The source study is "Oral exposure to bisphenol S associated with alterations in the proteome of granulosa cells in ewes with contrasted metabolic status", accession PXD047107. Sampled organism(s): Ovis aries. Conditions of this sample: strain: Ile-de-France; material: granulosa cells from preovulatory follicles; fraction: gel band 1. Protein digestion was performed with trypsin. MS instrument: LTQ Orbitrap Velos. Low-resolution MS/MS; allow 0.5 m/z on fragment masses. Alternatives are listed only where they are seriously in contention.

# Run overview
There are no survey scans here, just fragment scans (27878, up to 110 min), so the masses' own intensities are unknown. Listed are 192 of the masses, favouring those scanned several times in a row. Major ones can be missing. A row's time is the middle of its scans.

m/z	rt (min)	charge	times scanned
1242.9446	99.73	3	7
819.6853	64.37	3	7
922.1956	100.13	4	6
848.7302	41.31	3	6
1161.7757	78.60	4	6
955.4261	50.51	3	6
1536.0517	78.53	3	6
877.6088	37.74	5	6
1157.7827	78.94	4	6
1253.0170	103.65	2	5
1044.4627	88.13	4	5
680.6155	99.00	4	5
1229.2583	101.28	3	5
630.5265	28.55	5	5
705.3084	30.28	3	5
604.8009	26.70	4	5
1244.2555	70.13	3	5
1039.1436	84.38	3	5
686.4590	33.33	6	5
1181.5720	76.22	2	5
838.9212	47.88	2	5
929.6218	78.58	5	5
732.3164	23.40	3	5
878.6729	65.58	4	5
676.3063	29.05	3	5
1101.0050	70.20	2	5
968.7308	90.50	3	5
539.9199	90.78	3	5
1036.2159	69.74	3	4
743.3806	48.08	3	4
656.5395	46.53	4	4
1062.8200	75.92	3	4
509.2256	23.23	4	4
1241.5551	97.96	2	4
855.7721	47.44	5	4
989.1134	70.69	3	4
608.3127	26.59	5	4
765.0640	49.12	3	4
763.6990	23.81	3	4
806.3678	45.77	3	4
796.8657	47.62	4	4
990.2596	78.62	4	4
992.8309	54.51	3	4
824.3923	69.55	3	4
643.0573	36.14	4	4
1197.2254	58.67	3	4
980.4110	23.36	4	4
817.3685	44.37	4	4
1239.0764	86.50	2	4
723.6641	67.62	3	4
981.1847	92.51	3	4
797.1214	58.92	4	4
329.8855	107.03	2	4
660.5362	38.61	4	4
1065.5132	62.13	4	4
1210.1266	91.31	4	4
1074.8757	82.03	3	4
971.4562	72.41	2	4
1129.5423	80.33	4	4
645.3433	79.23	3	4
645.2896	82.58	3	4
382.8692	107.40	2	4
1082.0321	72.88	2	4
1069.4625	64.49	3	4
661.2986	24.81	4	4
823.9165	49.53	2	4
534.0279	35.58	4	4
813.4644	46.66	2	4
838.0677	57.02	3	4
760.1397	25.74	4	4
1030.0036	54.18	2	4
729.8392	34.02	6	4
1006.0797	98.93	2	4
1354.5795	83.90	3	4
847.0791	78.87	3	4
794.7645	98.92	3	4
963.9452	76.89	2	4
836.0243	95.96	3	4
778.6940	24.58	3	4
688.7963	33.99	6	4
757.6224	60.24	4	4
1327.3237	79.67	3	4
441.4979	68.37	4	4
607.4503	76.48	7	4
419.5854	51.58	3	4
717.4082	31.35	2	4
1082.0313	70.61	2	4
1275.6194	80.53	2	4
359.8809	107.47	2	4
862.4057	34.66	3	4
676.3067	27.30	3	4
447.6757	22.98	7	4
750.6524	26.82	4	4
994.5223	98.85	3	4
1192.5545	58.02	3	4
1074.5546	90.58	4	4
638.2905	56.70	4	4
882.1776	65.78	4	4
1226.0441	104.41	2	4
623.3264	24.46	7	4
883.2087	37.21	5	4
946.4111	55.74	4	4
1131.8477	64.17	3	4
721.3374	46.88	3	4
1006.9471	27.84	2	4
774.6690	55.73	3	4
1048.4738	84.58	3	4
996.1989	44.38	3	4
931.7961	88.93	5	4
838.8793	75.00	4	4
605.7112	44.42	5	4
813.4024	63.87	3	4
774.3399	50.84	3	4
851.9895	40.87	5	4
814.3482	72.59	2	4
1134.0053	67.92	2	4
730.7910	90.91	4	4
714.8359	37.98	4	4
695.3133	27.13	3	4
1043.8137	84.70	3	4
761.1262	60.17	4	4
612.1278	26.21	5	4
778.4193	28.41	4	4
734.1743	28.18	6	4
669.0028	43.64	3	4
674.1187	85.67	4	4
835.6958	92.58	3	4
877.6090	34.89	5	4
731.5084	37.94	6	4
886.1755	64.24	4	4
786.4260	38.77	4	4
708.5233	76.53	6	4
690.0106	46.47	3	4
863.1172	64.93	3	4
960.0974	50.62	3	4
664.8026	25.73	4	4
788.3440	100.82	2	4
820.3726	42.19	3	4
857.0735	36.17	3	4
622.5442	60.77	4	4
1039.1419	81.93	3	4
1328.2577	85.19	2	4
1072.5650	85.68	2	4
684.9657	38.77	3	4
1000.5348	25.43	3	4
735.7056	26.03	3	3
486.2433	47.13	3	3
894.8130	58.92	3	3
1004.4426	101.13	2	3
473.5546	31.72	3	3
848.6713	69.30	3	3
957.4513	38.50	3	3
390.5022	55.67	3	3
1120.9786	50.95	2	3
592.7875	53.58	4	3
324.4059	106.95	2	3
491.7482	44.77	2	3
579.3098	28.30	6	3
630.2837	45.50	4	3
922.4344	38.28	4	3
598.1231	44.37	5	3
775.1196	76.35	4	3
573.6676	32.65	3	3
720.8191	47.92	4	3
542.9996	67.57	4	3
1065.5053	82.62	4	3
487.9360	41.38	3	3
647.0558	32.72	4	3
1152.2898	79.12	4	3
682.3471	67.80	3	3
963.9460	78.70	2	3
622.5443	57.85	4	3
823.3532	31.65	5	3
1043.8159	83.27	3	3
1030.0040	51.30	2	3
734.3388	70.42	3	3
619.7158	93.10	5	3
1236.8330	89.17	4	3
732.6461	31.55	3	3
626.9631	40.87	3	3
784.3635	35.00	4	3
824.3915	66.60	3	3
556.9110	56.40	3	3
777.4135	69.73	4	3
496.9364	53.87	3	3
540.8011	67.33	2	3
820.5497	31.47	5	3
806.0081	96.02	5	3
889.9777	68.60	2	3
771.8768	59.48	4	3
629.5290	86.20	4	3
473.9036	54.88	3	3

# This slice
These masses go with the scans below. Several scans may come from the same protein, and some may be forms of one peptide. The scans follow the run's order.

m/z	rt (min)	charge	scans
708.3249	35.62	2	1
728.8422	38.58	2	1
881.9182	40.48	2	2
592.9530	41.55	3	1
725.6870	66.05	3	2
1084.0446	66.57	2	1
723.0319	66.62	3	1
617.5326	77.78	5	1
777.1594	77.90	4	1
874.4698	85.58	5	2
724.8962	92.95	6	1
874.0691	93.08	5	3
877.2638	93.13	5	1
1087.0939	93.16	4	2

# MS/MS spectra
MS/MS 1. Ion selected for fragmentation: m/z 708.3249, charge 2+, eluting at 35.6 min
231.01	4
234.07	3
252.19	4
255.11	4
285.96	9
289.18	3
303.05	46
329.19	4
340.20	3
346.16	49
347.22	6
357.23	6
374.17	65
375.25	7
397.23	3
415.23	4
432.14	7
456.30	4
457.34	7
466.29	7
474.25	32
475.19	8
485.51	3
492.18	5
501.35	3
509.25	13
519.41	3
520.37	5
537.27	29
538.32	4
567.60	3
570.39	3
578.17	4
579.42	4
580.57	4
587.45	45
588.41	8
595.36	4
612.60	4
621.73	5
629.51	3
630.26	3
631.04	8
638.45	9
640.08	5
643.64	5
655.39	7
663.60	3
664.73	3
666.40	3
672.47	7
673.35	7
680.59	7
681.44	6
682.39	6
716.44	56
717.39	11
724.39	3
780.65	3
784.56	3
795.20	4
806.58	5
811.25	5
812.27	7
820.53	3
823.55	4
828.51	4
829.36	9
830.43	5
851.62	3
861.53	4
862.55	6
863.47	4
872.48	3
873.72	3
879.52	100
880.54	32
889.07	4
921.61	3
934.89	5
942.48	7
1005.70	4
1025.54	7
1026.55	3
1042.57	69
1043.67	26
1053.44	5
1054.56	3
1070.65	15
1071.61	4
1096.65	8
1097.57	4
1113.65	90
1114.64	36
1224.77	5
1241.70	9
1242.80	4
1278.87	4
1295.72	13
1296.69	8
Fragment ions:
289.18 y_2
303.05 b_2
329.19 y_3-NH3
346.16 y_3 or a_3
357.23 b_3-NH3
374.17 b_3
375.25 b_3 M+1
456.30 y_4-H2O
474.25 y_4
475.19 y_4 M+1
509.25 a_4
537.27 b_4
538.32 b_4 M+1
570.39 y_5-NH3
587.45 y_5
588.41 y_5 M+1
682.39 b_5-H2O
716.44 y_6
717.39 y_6 M+1
812.27 b_6-NH3
829.36 b_6
830.43 b_6 M+1
861.53 y_7-H2O
879.52 y_7
880.54 y_7 M+1
942.48 b_7
1025.54 y_8-NH3
1026.55 y_8-NH3 M+1
1042.57 y_8
1043.67 y_8 M+1
1053.44 b_8-NH3
1054.56 b_8-NH3 M+1
1070.65 b_8
1071.61 b_8 M+1
1113.65 y_9
1114.64 y_9 M+1
1241.70 y_10
1242.80 y_10 M+1
Putative peptide: C(pam)QAYYELQGNR
Est. probability: 85%
Source protein: Sushi domain-containing protein (JEQ12_003536, A0A836A4R9)

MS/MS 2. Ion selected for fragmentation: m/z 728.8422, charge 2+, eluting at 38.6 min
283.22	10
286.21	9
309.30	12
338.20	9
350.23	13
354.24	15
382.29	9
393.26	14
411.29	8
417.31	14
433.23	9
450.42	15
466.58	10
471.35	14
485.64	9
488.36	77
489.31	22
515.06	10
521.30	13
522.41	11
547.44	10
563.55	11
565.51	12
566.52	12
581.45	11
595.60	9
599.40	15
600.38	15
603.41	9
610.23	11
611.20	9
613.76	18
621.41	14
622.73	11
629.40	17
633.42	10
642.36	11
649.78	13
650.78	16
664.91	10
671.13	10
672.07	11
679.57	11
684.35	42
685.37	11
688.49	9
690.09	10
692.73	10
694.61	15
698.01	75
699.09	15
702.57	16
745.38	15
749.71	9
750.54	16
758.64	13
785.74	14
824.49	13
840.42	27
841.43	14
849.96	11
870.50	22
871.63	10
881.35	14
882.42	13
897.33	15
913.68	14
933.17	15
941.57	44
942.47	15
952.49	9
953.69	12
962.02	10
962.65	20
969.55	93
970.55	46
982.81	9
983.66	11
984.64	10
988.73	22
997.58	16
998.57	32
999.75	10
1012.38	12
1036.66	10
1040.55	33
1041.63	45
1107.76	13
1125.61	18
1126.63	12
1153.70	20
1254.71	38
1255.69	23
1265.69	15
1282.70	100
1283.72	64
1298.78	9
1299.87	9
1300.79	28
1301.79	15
Fragment ions: nothing assigned
Putative peptide: unassigned

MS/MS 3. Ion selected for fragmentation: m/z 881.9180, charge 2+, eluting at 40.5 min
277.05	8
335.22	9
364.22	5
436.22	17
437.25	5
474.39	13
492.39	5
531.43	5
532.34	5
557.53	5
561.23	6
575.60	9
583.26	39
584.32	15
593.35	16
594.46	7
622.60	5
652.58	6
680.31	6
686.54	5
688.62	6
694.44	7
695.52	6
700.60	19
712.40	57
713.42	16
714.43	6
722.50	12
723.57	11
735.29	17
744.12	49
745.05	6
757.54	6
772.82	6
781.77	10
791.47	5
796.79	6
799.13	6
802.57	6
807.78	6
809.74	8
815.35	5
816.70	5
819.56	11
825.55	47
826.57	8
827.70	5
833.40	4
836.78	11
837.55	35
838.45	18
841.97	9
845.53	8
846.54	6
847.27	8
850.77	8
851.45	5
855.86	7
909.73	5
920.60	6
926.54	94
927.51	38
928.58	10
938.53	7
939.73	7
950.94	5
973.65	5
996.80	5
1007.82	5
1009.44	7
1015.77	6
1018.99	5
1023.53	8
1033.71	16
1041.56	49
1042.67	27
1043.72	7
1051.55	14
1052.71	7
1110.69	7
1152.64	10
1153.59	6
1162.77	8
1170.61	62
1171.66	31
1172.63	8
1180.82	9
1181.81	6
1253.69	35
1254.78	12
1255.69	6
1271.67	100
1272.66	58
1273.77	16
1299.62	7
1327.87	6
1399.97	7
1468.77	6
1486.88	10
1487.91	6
Fragment ions:
335.22 y_2
364.22 b_3
436.22 y_3
437.25 y_3 M+1
474.39 b_4-H2O
492.39 b_4
575.60 b_5-H2O
583.26 y_4
584.32 y_4 M+1
593.35 b_5
594.46 b_5 M+1
700.60 y_11++
712.40 y_5
713.42 y_5 M+1
722.50 b_6
744.12 y_12++
819.56 b_7-H2O
825.55 y_6
826.57 y_6 M+1
837.55 b_7
838.45 b_7 M+1
920.60 b_8-H2O
926.54 y_7
927.51 y_7 M+1
938.53 b_8
1023.53 y_8-H2O or a_9
1033.71 b_9-H2O
1041.56 y_8
1042.67 y_8 M+1
1051.55 b_9
1052.71 b_9 M+1
1152.64 y_9-H2O or a_10
1162.77 b_10-H2O
1170.61 y_9
1171.66 y_9 M+1
1180.82 b_10
1181.81 b_10 M+1
1271.67 y_10
1272.66 y_10 M+1
1327.87 b_11
1468.77 y_12-H2O
1486.88 y_12
1487.91 y_12 M+1
Putative peptide: LYSKTEDTIEFTC(cam)R
Est. probability: 99%
Source protein: Sushi domain-containing protein (JEQ12_003536, A0A836A4R9)

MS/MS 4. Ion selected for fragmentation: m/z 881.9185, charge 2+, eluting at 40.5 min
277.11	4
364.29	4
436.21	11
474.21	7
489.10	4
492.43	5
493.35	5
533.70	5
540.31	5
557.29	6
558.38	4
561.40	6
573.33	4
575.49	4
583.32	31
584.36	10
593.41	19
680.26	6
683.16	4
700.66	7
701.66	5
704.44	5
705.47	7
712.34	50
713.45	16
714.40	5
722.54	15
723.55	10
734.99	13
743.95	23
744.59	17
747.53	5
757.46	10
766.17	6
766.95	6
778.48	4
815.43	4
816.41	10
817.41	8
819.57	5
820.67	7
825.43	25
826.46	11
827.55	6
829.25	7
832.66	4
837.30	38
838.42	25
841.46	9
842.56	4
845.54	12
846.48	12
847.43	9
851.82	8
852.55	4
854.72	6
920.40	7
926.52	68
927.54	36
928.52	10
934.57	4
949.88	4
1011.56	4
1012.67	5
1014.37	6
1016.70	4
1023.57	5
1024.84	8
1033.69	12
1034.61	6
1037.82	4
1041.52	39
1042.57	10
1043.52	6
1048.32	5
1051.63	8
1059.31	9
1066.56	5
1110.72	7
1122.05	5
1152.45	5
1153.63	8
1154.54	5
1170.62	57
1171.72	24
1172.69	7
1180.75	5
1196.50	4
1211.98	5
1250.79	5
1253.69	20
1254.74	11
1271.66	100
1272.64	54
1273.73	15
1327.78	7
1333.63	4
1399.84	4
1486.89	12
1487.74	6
Same precursor as scan 3 and at about the same time. Shared peaks include that scan's y_5, y_6, y_7, y_8, y_9, y_10, y_12 and y_12++.
Fragment ions:
364.29 b_3
436.21 y_3
492.43 b_4
575.49 b_5-H2O
583.32 y_4
584.36 y_4 M+1
593.41 b_5
704.44 b_6-H2O
705.47 b_6-NH3
712.34 y_5
713.45 y_5 M+1
722.54 b_6
734.99 y_12-H2O++
743.95 y_12++
816.41 y_13-H2O++
825.43 y_6
826.46 y_6 M+1
837.30 b_7
838.42 b_7 M+1
926.52 y_7
927.54 y_7 M+1
1033.69 b_9-H2O
1041.52 y_8
1042.57 y_8 M+1
1051.63 b_9
1153.63 y_9-NH3
1154.54 y_9-NH3 M+1
1170.62 y_9
1171.72 y_9 M+1
1180.75 b_10
1253.69 y_10-H2O
1254.74 y_10-H2O M+1
1271.66 y_10
1272.64 y_10 M+1
1327.78 b_11
1399.84 y_11
1486.89 y_12
1487.74 y_12 M+1
Putative peptide: LYSKTEDTIEFTC(cam)R
Est. probability: 99%
Source protein: Sushi domain-containing protein (JEQ12_003536, A0A836A4R9)

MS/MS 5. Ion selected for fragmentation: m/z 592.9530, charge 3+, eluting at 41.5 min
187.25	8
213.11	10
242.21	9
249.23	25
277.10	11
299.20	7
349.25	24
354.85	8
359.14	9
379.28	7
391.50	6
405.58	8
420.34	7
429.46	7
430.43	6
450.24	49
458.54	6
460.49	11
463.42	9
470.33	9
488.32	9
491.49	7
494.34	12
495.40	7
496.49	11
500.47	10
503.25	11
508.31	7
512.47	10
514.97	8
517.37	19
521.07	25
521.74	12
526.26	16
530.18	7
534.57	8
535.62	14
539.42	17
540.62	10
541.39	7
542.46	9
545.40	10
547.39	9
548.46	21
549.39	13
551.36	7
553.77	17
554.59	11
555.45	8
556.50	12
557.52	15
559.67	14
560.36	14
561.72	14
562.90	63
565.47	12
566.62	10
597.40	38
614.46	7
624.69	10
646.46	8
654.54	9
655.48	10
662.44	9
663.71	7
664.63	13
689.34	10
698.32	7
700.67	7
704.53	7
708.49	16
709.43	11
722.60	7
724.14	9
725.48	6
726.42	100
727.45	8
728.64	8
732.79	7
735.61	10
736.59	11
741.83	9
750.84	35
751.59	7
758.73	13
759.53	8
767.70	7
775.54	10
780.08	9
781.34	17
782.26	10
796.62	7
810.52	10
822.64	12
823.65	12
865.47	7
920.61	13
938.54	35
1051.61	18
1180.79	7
Against scan 4, the neutral mass is about 14.01 Da heavier. The peaks in common include scan 4's b_9 and b_10. Moved by the same mass, divided by the ion's charge: that scan's y_3 to 450.24, y_4 to 597.40, y_5 to 726.42, y_12++ to 750.84.
Fragment ions:
249.23 a_2
299.20 y_4++
349.25 y_2
420.34 y_6++
450.24 y_3
517.37 b_9-H2O++
526.26 b_9++
597.40 y_4
664.63 b_11++
704.53 b_6-H2O
726.42 y_5
727.45 y_5 M+1
750.84 y_12++
938.54 b_8
1051.61 b_9
1180.79 b_10
Putative peptide: LYSKTEDTIEFTC(cam)R(me)
Est. probability: 90%
Source protein: Sushi domain-containing protein (JEQ12_003536, A0A836A4R9)

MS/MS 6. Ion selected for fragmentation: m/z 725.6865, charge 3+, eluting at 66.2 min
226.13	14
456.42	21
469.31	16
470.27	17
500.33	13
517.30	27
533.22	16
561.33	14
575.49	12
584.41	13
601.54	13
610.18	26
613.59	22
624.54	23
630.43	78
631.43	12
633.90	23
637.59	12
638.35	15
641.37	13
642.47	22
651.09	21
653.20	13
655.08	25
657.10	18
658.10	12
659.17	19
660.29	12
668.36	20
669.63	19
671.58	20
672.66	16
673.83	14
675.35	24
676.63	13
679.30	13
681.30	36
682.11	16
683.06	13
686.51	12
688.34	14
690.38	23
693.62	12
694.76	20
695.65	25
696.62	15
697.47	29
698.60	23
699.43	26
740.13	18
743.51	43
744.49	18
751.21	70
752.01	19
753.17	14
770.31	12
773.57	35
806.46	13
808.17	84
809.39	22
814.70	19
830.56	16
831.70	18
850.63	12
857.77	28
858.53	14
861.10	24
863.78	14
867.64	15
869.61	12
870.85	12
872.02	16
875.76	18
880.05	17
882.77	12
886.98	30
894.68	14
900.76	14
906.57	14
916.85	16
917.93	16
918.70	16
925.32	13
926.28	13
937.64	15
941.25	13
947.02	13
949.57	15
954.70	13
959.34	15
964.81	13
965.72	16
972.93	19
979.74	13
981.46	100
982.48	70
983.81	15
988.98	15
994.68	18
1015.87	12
Fragment ions:
517.30 y_4
561.33 b_5
624.54 b_11++
630.43 y_5
631.43 y_5 M+1
675.35 b_6
681.30 b_12++
743.51 y_6
744.49 y_6 M+1
751.21 y_13++
773.57 b_14++
808.17 y_14++
857.77 y_15++
937.64 y_16++
981.46 y_17++
Putative peptide: DVSC(cam)VNPPQVENAIIQNQK, carrying a sodium ion in place of a proton (+21.982 Da) at an undetermined site
Est. probability: 90%
Source protein: Sushi domain-containing protein (JEQ12_003536, A0A836A4R9)

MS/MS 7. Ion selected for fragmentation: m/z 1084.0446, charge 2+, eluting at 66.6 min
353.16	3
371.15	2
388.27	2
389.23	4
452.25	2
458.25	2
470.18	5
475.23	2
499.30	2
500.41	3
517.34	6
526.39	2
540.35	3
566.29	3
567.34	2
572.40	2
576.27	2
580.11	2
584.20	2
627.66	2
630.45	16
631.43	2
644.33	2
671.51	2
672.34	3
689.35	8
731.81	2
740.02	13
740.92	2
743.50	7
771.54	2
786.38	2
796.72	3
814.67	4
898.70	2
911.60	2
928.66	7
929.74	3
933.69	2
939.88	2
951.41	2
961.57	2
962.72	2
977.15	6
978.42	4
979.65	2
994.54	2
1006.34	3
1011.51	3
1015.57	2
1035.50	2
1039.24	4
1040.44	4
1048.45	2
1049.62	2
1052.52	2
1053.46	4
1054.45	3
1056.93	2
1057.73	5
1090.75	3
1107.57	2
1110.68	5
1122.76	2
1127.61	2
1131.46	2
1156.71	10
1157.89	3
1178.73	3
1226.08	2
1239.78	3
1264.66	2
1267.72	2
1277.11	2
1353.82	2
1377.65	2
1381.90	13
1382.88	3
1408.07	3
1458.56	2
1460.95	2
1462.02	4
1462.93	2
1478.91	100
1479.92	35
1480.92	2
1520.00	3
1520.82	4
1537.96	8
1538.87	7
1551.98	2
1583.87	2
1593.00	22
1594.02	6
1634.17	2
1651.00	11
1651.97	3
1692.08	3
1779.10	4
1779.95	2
Fragment ions: nothing assigned
Putative peptide: no peptide assigned

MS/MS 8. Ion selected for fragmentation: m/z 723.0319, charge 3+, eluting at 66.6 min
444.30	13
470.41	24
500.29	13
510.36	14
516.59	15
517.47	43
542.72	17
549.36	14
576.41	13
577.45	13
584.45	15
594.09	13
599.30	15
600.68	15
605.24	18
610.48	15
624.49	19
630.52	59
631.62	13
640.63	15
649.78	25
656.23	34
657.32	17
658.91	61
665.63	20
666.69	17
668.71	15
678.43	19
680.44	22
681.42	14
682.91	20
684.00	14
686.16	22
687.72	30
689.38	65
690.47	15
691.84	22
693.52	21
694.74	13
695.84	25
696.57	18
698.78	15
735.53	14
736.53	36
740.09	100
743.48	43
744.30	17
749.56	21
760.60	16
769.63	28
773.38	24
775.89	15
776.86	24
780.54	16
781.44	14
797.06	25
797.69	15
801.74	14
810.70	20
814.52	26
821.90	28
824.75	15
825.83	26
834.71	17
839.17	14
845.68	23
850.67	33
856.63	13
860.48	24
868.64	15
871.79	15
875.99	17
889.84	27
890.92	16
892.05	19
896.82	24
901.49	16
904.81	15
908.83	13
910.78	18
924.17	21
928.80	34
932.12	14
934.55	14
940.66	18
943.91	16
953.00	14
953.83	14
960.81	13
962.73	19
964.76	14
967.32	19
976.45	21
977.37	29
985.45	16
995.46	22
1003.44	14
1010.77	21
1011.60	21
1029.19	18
Relative to scan 6, this peptide measures about 7.96 Da lighter. Shared peaks include that scan's y_4, y_5 and y_6.
Fragment ions:
517.47 y_4
630.52 y_5
631.62 y_5 M+1
689.38 b_6
690.47 b_6 M+1
740.09 y_13++
743.48 y_6
744.30 y_6 M+1
797.06 y_14++
814.52 y_7
928.80 y_8
1011.60 b_9
Putative peptide: DVSC(pam)VNPPQVENAIIQNQK
Est. probability: 70%
Source protein: Sushi domain-containing protein (JEQ12_003536, A0A836A4R9), if the peptide is right

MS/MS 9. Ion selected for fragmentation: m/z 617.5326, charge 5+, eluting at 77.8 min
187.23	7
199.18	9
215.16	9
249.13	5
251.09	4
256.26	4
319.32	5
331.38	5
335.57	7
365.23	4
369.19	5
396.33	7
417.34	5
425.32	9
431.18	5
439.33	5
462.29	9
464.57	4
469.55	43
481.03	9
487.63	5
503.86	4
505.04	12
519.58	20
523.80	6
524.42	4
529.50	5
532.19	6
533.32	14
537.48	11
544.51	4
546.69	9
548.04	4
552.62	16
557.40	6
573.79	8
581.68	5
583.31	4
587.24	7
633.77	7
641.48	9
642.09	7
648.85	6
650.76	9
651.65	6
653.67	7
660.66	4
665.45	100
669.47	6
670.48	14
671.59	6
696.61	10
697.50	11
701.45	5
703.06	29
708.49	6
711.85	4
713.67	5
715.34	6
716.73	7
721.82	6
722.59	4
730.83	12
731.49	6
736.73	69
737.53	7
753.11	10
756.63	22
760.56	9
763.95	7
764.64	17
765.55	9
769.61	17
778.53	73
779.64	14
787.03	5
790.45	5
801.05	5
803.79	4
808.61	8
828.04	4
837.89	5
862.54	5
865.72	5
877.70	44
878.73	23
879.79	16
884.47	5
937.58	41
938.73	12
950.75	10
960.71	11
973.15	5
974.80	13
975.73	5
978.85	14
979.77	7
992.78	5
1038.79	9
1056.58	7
Fragment ions:
199.18 a_2
462.29 y_4
469.55 y_9++
505.04 y_14+++
533.32 y_5
546.69 b_10++
552.62 b_5
665.45 b_6 or y_18+++
670.48 y_6
671.59 y_6 M+1
703.06 y_19+++
736.73 y_20+++
756.63 y_14++
760.56 b_7-H2O
769.61 y_7
778.53 b_7
779.64 b_7 M+1
877.70 b_8
878.73 b_8 M+1
937.58 y_9
938.73 y_9 M+1
960.71 b_9-H2O
978.85 b_9
979.77 b_9 M+1
1038.79 y_10
Putative peptide: LLSHTLLVTLAC(cam)HLPNDFTPAVHASLDK
Est. probability: 99%
Source protein: a variant or close relative of Hemoglobin subunit alpha-1/2 (P68240)

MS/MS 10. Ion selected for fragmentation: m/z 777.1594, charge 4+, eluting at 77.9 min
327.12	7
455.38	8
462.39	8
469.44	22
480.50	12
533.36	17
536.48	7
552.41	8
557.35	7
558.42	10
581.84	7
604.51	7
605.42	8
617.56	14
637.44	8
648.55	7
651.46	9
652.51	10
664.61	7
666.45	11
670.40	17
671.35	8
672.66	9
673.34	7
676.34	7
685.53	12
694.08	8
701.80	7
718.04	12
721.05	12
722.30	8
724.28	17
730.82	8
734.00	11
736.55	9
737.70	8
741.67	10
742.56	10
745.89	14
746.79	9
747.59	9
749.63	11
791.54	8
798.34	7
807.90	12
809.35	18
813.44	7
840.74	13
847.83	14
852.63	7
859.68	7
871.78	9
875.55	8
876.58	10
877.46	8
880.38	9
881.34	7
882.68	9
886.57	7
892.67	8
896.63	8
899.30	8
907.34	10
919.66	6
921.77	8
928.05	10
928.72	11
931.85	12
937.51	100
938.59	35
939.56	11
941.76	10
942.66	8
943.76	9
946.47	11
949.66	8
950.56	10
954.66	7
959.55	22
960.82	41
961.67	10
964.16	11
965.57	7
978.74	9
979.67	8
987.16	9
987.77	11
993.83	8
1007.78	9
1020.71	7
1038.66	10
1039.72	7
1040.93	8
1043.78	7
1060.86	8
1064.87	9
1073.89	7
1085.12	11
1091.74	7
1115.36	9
Fragment ions: nothing assigned
Putative peptide: none found

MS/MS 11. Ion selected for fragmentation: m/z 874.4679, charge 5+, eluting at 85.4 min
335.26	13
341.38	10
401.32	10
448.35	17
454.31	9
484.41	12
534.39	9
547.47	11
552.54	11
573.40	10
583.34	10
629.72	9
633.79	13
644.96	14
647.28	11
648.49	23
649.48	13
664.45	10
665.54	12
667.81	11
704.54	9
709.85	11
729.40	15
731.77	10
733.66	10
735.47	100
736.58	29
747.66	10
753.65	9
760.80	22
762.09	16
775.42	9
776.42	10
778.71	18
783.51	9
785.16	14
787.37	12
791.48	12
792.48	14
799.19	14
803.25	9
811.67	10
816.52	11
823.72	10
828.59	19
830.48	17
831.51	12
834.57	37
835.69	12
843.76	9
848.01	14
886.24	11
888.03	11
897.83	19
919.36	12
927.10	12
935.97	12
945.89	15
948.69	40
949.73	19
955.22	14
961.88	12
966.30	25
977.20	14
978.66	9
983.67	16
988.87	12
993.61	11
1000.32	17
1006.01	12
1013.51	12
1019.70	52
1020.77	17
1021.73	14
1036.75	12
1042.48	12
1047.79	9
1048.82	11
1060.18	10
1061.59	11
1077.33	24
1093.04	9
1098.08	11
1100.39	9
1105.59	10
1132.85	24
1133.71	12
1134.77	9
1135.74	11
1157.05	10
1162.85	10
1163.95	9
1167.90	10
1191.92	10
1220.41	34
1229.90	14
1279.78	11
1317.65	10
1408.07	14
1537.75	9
Fragment ions:
335.26 y_3
448.35 y_4
534.39 b_5-H2O
547.47 y_5
648.49 y_6
649.48 y_6 M+1
665.54 b_6
735.47 y_7
736.58 y_7 M+1
799.19 b_14++
834.57 y_8
835.69 y_8 M+1
948.69 y_9
949.73 y_9 M+1
966.30 y_18++
978.66 b_9
1019.70 y_10
1020.77 y_10 M+1
1132.85 y_11
1133.71 y_11 M+1
1162.85 b_11
1163.95 b_11 M+1
1279.78 y_12
Putative peptide: LLSHTLLVTLAC(cam)HHPNDFTPAVHASLDKFLANVSTVLTSK
Est. probability: 99%
Source protein: a variant or close relative of Hemoglobin subunit alpha-1/2 (P68240)

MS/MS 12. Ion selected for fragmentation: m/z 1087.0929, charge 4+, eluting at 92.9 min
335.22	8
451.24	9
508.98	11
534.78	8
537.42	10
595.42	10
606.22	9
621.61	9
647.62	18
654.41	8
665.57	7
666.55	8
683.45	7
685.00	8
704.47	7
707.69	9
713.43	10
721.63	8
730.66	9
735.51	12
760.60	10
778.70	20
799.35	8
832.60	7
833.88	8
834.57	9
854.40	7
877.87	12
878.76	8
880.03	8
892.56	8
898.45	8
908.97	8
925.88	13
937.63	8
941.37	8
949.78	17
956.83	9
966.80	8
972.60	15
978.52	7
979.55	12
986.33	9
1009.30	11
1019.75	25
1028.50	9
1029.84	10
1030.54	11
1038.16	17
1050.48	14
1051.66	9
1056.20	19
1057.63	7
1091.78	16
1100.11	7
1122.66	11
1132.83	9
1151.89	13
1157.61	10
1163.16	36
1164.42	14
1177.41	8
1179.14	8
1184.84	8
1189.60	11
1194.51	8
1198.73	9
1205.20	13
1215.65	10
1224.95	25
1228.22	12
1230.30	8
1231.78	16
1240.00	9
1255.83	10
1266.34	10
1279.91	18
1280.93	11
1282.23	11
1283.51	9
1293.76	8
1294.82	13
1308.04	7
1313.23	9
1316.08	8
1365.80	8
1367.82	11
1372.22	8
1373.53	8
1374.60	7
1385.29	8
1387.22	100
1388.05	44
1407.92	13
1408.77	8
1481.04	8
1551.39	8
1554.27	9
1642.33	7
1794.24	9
Fragment ions:
335.22 y_3
451.24 b_4
647.62 b_6-H2O
665.57 b_6
730.66 b_13++
735.51 y_7
760.60 b_7-H2O
778.70 b_7
834.57 y_8
877.87 b_8
878.76 b_8 M+1
1019.75 y_10
1091.78 b_10
1100.11 y_21++
1122.66 b_20++
1132.83 y_11
1163.16 b_11
1279.91 y_12
1280.93 y_12 M+1
1387.22 y_26++
1407.92 y_13
1408.77 y_13 M+1
1794.24 y_17
Putative peptide: LLSHTLLVTLAC(cam)HLPNDFTPAVHASLDKFLANVSTVLTSK isolated at M+1
Est. probability: 80%
Source protein: a variant or close relative of Hemoglobin subunit alpha-1/2 (P68240), if the peptide is right

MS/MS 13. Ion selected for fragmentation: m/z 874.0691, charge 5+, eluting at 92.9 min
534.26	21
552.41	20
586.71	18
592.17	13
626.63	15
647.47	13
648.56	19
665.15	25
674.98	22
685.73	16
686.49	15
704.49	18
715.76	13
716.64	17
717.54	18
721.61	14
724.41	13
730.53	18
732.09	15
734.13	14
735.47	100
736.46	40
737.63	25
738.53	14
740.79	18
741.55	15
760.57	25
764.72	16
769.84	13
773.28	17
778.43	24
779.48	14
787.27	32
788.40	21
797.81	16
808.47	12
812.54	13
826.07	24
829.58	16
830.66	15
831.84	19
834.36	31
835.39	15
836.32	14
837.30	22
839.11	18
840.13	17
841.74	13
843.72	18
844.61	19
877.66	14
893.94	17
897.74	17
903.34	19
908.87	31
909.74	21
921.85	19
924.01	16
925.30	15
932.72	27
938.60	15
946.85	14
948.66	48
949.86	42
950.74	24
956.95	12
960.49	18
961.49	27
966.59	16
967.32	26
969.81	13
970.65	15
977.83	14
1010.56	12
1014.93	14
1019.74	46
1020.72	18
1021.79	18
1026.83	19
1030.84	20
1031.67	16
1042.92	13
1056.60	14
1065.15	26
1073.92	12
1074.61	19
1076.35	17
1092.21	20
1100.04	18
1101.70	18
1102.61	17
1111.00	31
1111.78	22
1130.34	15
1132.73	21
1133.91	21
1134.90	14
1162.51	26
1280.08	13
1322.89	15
Fragment ions: nothing assigned
Putative peptide: no confident match

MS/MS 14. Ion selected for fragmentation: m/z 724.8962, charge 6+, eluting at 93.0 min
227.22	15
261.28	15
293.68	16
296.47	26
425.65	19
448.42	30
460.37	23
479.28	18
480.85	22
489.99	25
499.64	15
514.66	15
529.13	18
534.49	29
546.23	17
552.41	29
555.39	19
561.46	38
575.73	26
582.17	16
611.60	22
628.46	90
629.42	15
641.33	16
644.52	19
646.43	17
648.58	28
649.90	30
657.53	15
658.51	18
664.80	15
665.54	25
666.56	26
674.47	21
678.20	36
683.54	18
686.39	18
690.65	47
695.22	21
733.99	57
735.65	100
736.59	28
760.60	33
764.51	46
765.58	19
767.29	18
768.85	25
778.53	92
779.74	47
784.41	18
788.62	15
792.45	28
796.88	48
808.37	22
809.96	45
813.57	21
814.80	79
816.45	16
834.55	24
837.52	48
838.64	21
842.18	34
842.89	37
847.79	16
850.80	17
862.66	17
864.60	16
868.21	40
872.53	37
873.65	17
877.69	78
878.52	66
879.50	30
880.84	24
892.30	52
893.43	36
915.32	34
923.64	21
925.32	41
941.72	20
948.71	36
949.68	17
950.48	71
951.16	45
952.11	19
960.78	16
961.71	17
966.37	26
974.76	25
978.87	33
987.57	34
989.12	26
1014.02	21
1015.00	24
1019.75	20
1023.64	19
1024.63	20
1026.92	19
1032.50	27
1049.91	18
Against scan 9, the neutral mass is about 1260.71 Da heavier. Recurring here: scan 9's b_5, b_7, b_8 and b_9.
Fragment ions:
227.22 b_2
448.42 y_4
489.99 b_9++
552.41 b_5
582.17 b_11++
648.58 y_6
665.54 b_6
735.65 y_7
736.59 y_7 M+1
778.53 b_7
834.55 y_8
877.69 b_8
948.71 y_9
949.68 y_9 M+1
978.87 b_9
1019.75 y_10
Putative peptide: LLSHTLLVTLAC(cam)HLPNDFTPAVHASLDKFLANVSTVLTSK
Est. probability: 99%
Source protein: a variant or close relative of Hemoglobin subunit alpha-1/2 (P68240)

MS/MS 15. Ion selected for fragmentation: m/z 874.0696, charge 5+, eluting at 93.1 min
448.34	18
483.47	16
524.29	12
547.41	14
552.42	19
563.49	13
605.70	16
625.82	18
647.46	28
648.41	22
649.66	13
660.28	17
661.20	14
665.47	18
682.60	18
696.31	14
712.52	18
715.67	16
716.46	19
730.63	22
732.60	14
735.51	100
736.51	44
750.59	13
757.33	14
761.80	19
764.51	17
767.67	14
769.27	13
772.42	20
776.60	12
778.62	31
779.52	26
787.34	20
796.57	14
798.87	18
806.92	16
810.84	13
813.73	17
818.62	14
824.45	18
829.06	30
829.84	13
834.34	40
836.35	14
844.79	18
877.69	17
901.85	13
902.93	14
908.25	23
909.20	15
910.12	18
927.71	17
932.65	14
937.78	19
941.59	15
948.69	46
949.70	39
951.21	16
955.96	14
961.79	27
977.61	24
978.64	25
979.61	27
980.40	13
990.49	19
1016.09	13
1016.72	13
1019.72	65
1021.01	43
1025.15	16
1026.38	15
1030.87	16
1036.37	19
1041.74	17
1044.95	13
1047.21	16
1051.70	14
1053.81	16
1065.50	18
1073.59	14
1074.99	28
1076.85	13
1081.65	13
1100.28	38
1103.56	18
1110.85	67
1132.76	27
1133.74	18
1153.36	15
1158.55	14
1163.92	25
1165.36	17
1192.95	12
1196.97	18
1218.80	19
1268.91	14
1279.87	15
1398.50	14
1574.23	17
Fragment ions: nothing assigned
Putative peptide: unidentified

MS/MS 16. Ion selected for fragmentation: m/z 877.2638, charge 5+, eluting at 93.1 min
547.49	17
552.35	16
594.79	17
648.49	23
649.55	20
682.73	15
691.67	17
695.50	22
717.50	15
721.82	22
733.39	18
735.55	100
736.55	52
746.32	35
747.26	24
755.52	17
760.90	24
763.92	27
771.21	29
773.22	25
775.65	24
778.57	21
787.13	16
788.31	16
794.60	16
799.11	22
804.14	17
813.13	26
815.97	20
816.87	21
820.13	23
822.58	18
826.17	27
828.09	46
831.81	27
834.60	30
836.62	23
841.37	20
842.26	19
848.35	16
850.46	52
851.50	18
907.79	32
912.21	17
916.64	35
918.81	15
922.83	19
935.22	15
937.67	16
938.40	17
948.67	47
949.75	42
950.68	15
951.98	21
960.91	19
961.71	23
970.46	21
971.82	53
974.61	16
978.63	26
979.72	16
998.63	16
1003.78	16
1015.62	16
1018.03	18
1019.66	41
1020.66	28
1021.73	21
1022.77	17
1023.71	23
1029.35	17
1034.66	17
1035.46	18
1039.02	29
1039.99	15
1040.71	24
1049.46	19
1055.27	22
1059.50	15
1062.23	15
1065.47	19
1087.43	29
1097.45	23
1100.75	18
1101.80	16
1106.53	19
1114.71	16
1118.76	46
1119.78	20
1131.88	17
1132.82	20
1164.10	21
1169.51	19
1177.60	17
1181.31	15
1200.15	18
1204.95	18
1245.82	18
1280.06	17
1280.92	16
Fragment ions:
547.49 y_5
552.35 b_5
648.49 y_6
717.50 y_7-H2O
735.55 y_7
736.55 y_7 M+1
746.32 y_21+++
778.57 b_7
834.60 y_8
916.64 y_17++
948.67 y_9
978.63 b_9
979.72 b_9 M+1
1019.66 y_10
1020.66 y_10 M+1
1118.76 y_21++
1132.82 y_11
Putative peptide: LLSHTLLVTLAC(cam)HLPNDFTPAVHASLDKFLANVSTVLTSK with a calcium ion in place of two protons (+37.947 Da) (unlocalised)
Est. probability: 40%
Source protein: a variant or close relative of Hemoglobin subunit alpha-1/2 (P68240), if the peptide is right

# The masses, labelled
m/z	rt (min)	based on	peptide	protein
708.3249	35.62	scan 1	C(pam)QAYYELQGNR	Sushi domain-containing protein (A0A836A4R9)
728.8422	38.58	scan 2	unknown	-
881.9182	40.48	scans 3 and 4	LYSKTEDTIEFTC(cam)R	Sushi domain-containing protein (A0A836A4R9)
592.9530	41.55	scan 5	LYSKTEDTIEFTC(cam)R(me)	Sushi domain-containing protein (A0A836A4R9)
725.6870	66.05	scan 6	DVSC(cam)VNPPQVENAIIQNQK with a sodium ion in place of a proton (+21.982 Da); the site is not settled	Sushi domain-containing protein (A0A836A4R9)
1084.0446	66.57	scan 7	unknown	-
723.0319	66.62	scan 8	DVSC(pam)VNPPQVENAIIQNQK (uncertain)	Sushi domain-containing protein (A0A836A4R9), if the peptide is right
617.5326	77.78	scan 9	LLSHTLLVTLAC(cam)HLPNDFTPAVHASLDK	a variant or close relative of Hemoglobin subunit alpha-1/2 (P68240)
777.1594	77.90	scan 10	unknown	-
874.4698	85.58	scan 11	LLSHTLLVTLAC(cam)HHPNDFTPAVHASLDKFLANVSTVLTSK	a variant or close relative of Hemoglobin subunit alpha-1/2 (P68240)
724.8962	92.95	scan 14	LLSHTLLVTLAC(cam)HLPNDFTPAVHASLDKFLANVSTVLTSK	a variant or close relative of Hemoglobin subunit alpha-1/2 (P68240)
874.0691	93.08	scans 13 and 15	unknown	-
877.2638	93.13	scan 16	LLSHTLLVTLAC(cam)HLPNDFTPAVHASLDKFLANVSTVLTSK and a calcium ion in place of two protons (+37.947 Da), position not fixed by the fragments (only a guess)	a variant or close relative of Hemoglobin subunit alpha-1/2 (P68240), if the peptide is right
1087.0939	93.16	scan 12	LLSHTLLVTLAC(cam)HLPNDFTPAVHASLDKFLANVSTVLTSK isolated at M+1 (uncertain)	a variant or close relative of Hemoglobin subunit alpha-1/2 (P68240), if the peptide is right

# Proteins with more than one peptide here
- Scans 1, 3, 4, 5 and 6: 3 peptides of Sushi domain-containing protein (JEQ12_003536, A0A836A4R9). These scans cover residues 1049-1067, 1141-1151 and 1192-1205 of its 1232 residues. Scan 8 may belong here too.
- Scans 9, 11 and 14: 3 peptides of Hemoglobin subunit alpha-1/2 (P68240) or of its close relatives. Scans 12 and 16 may belong here too.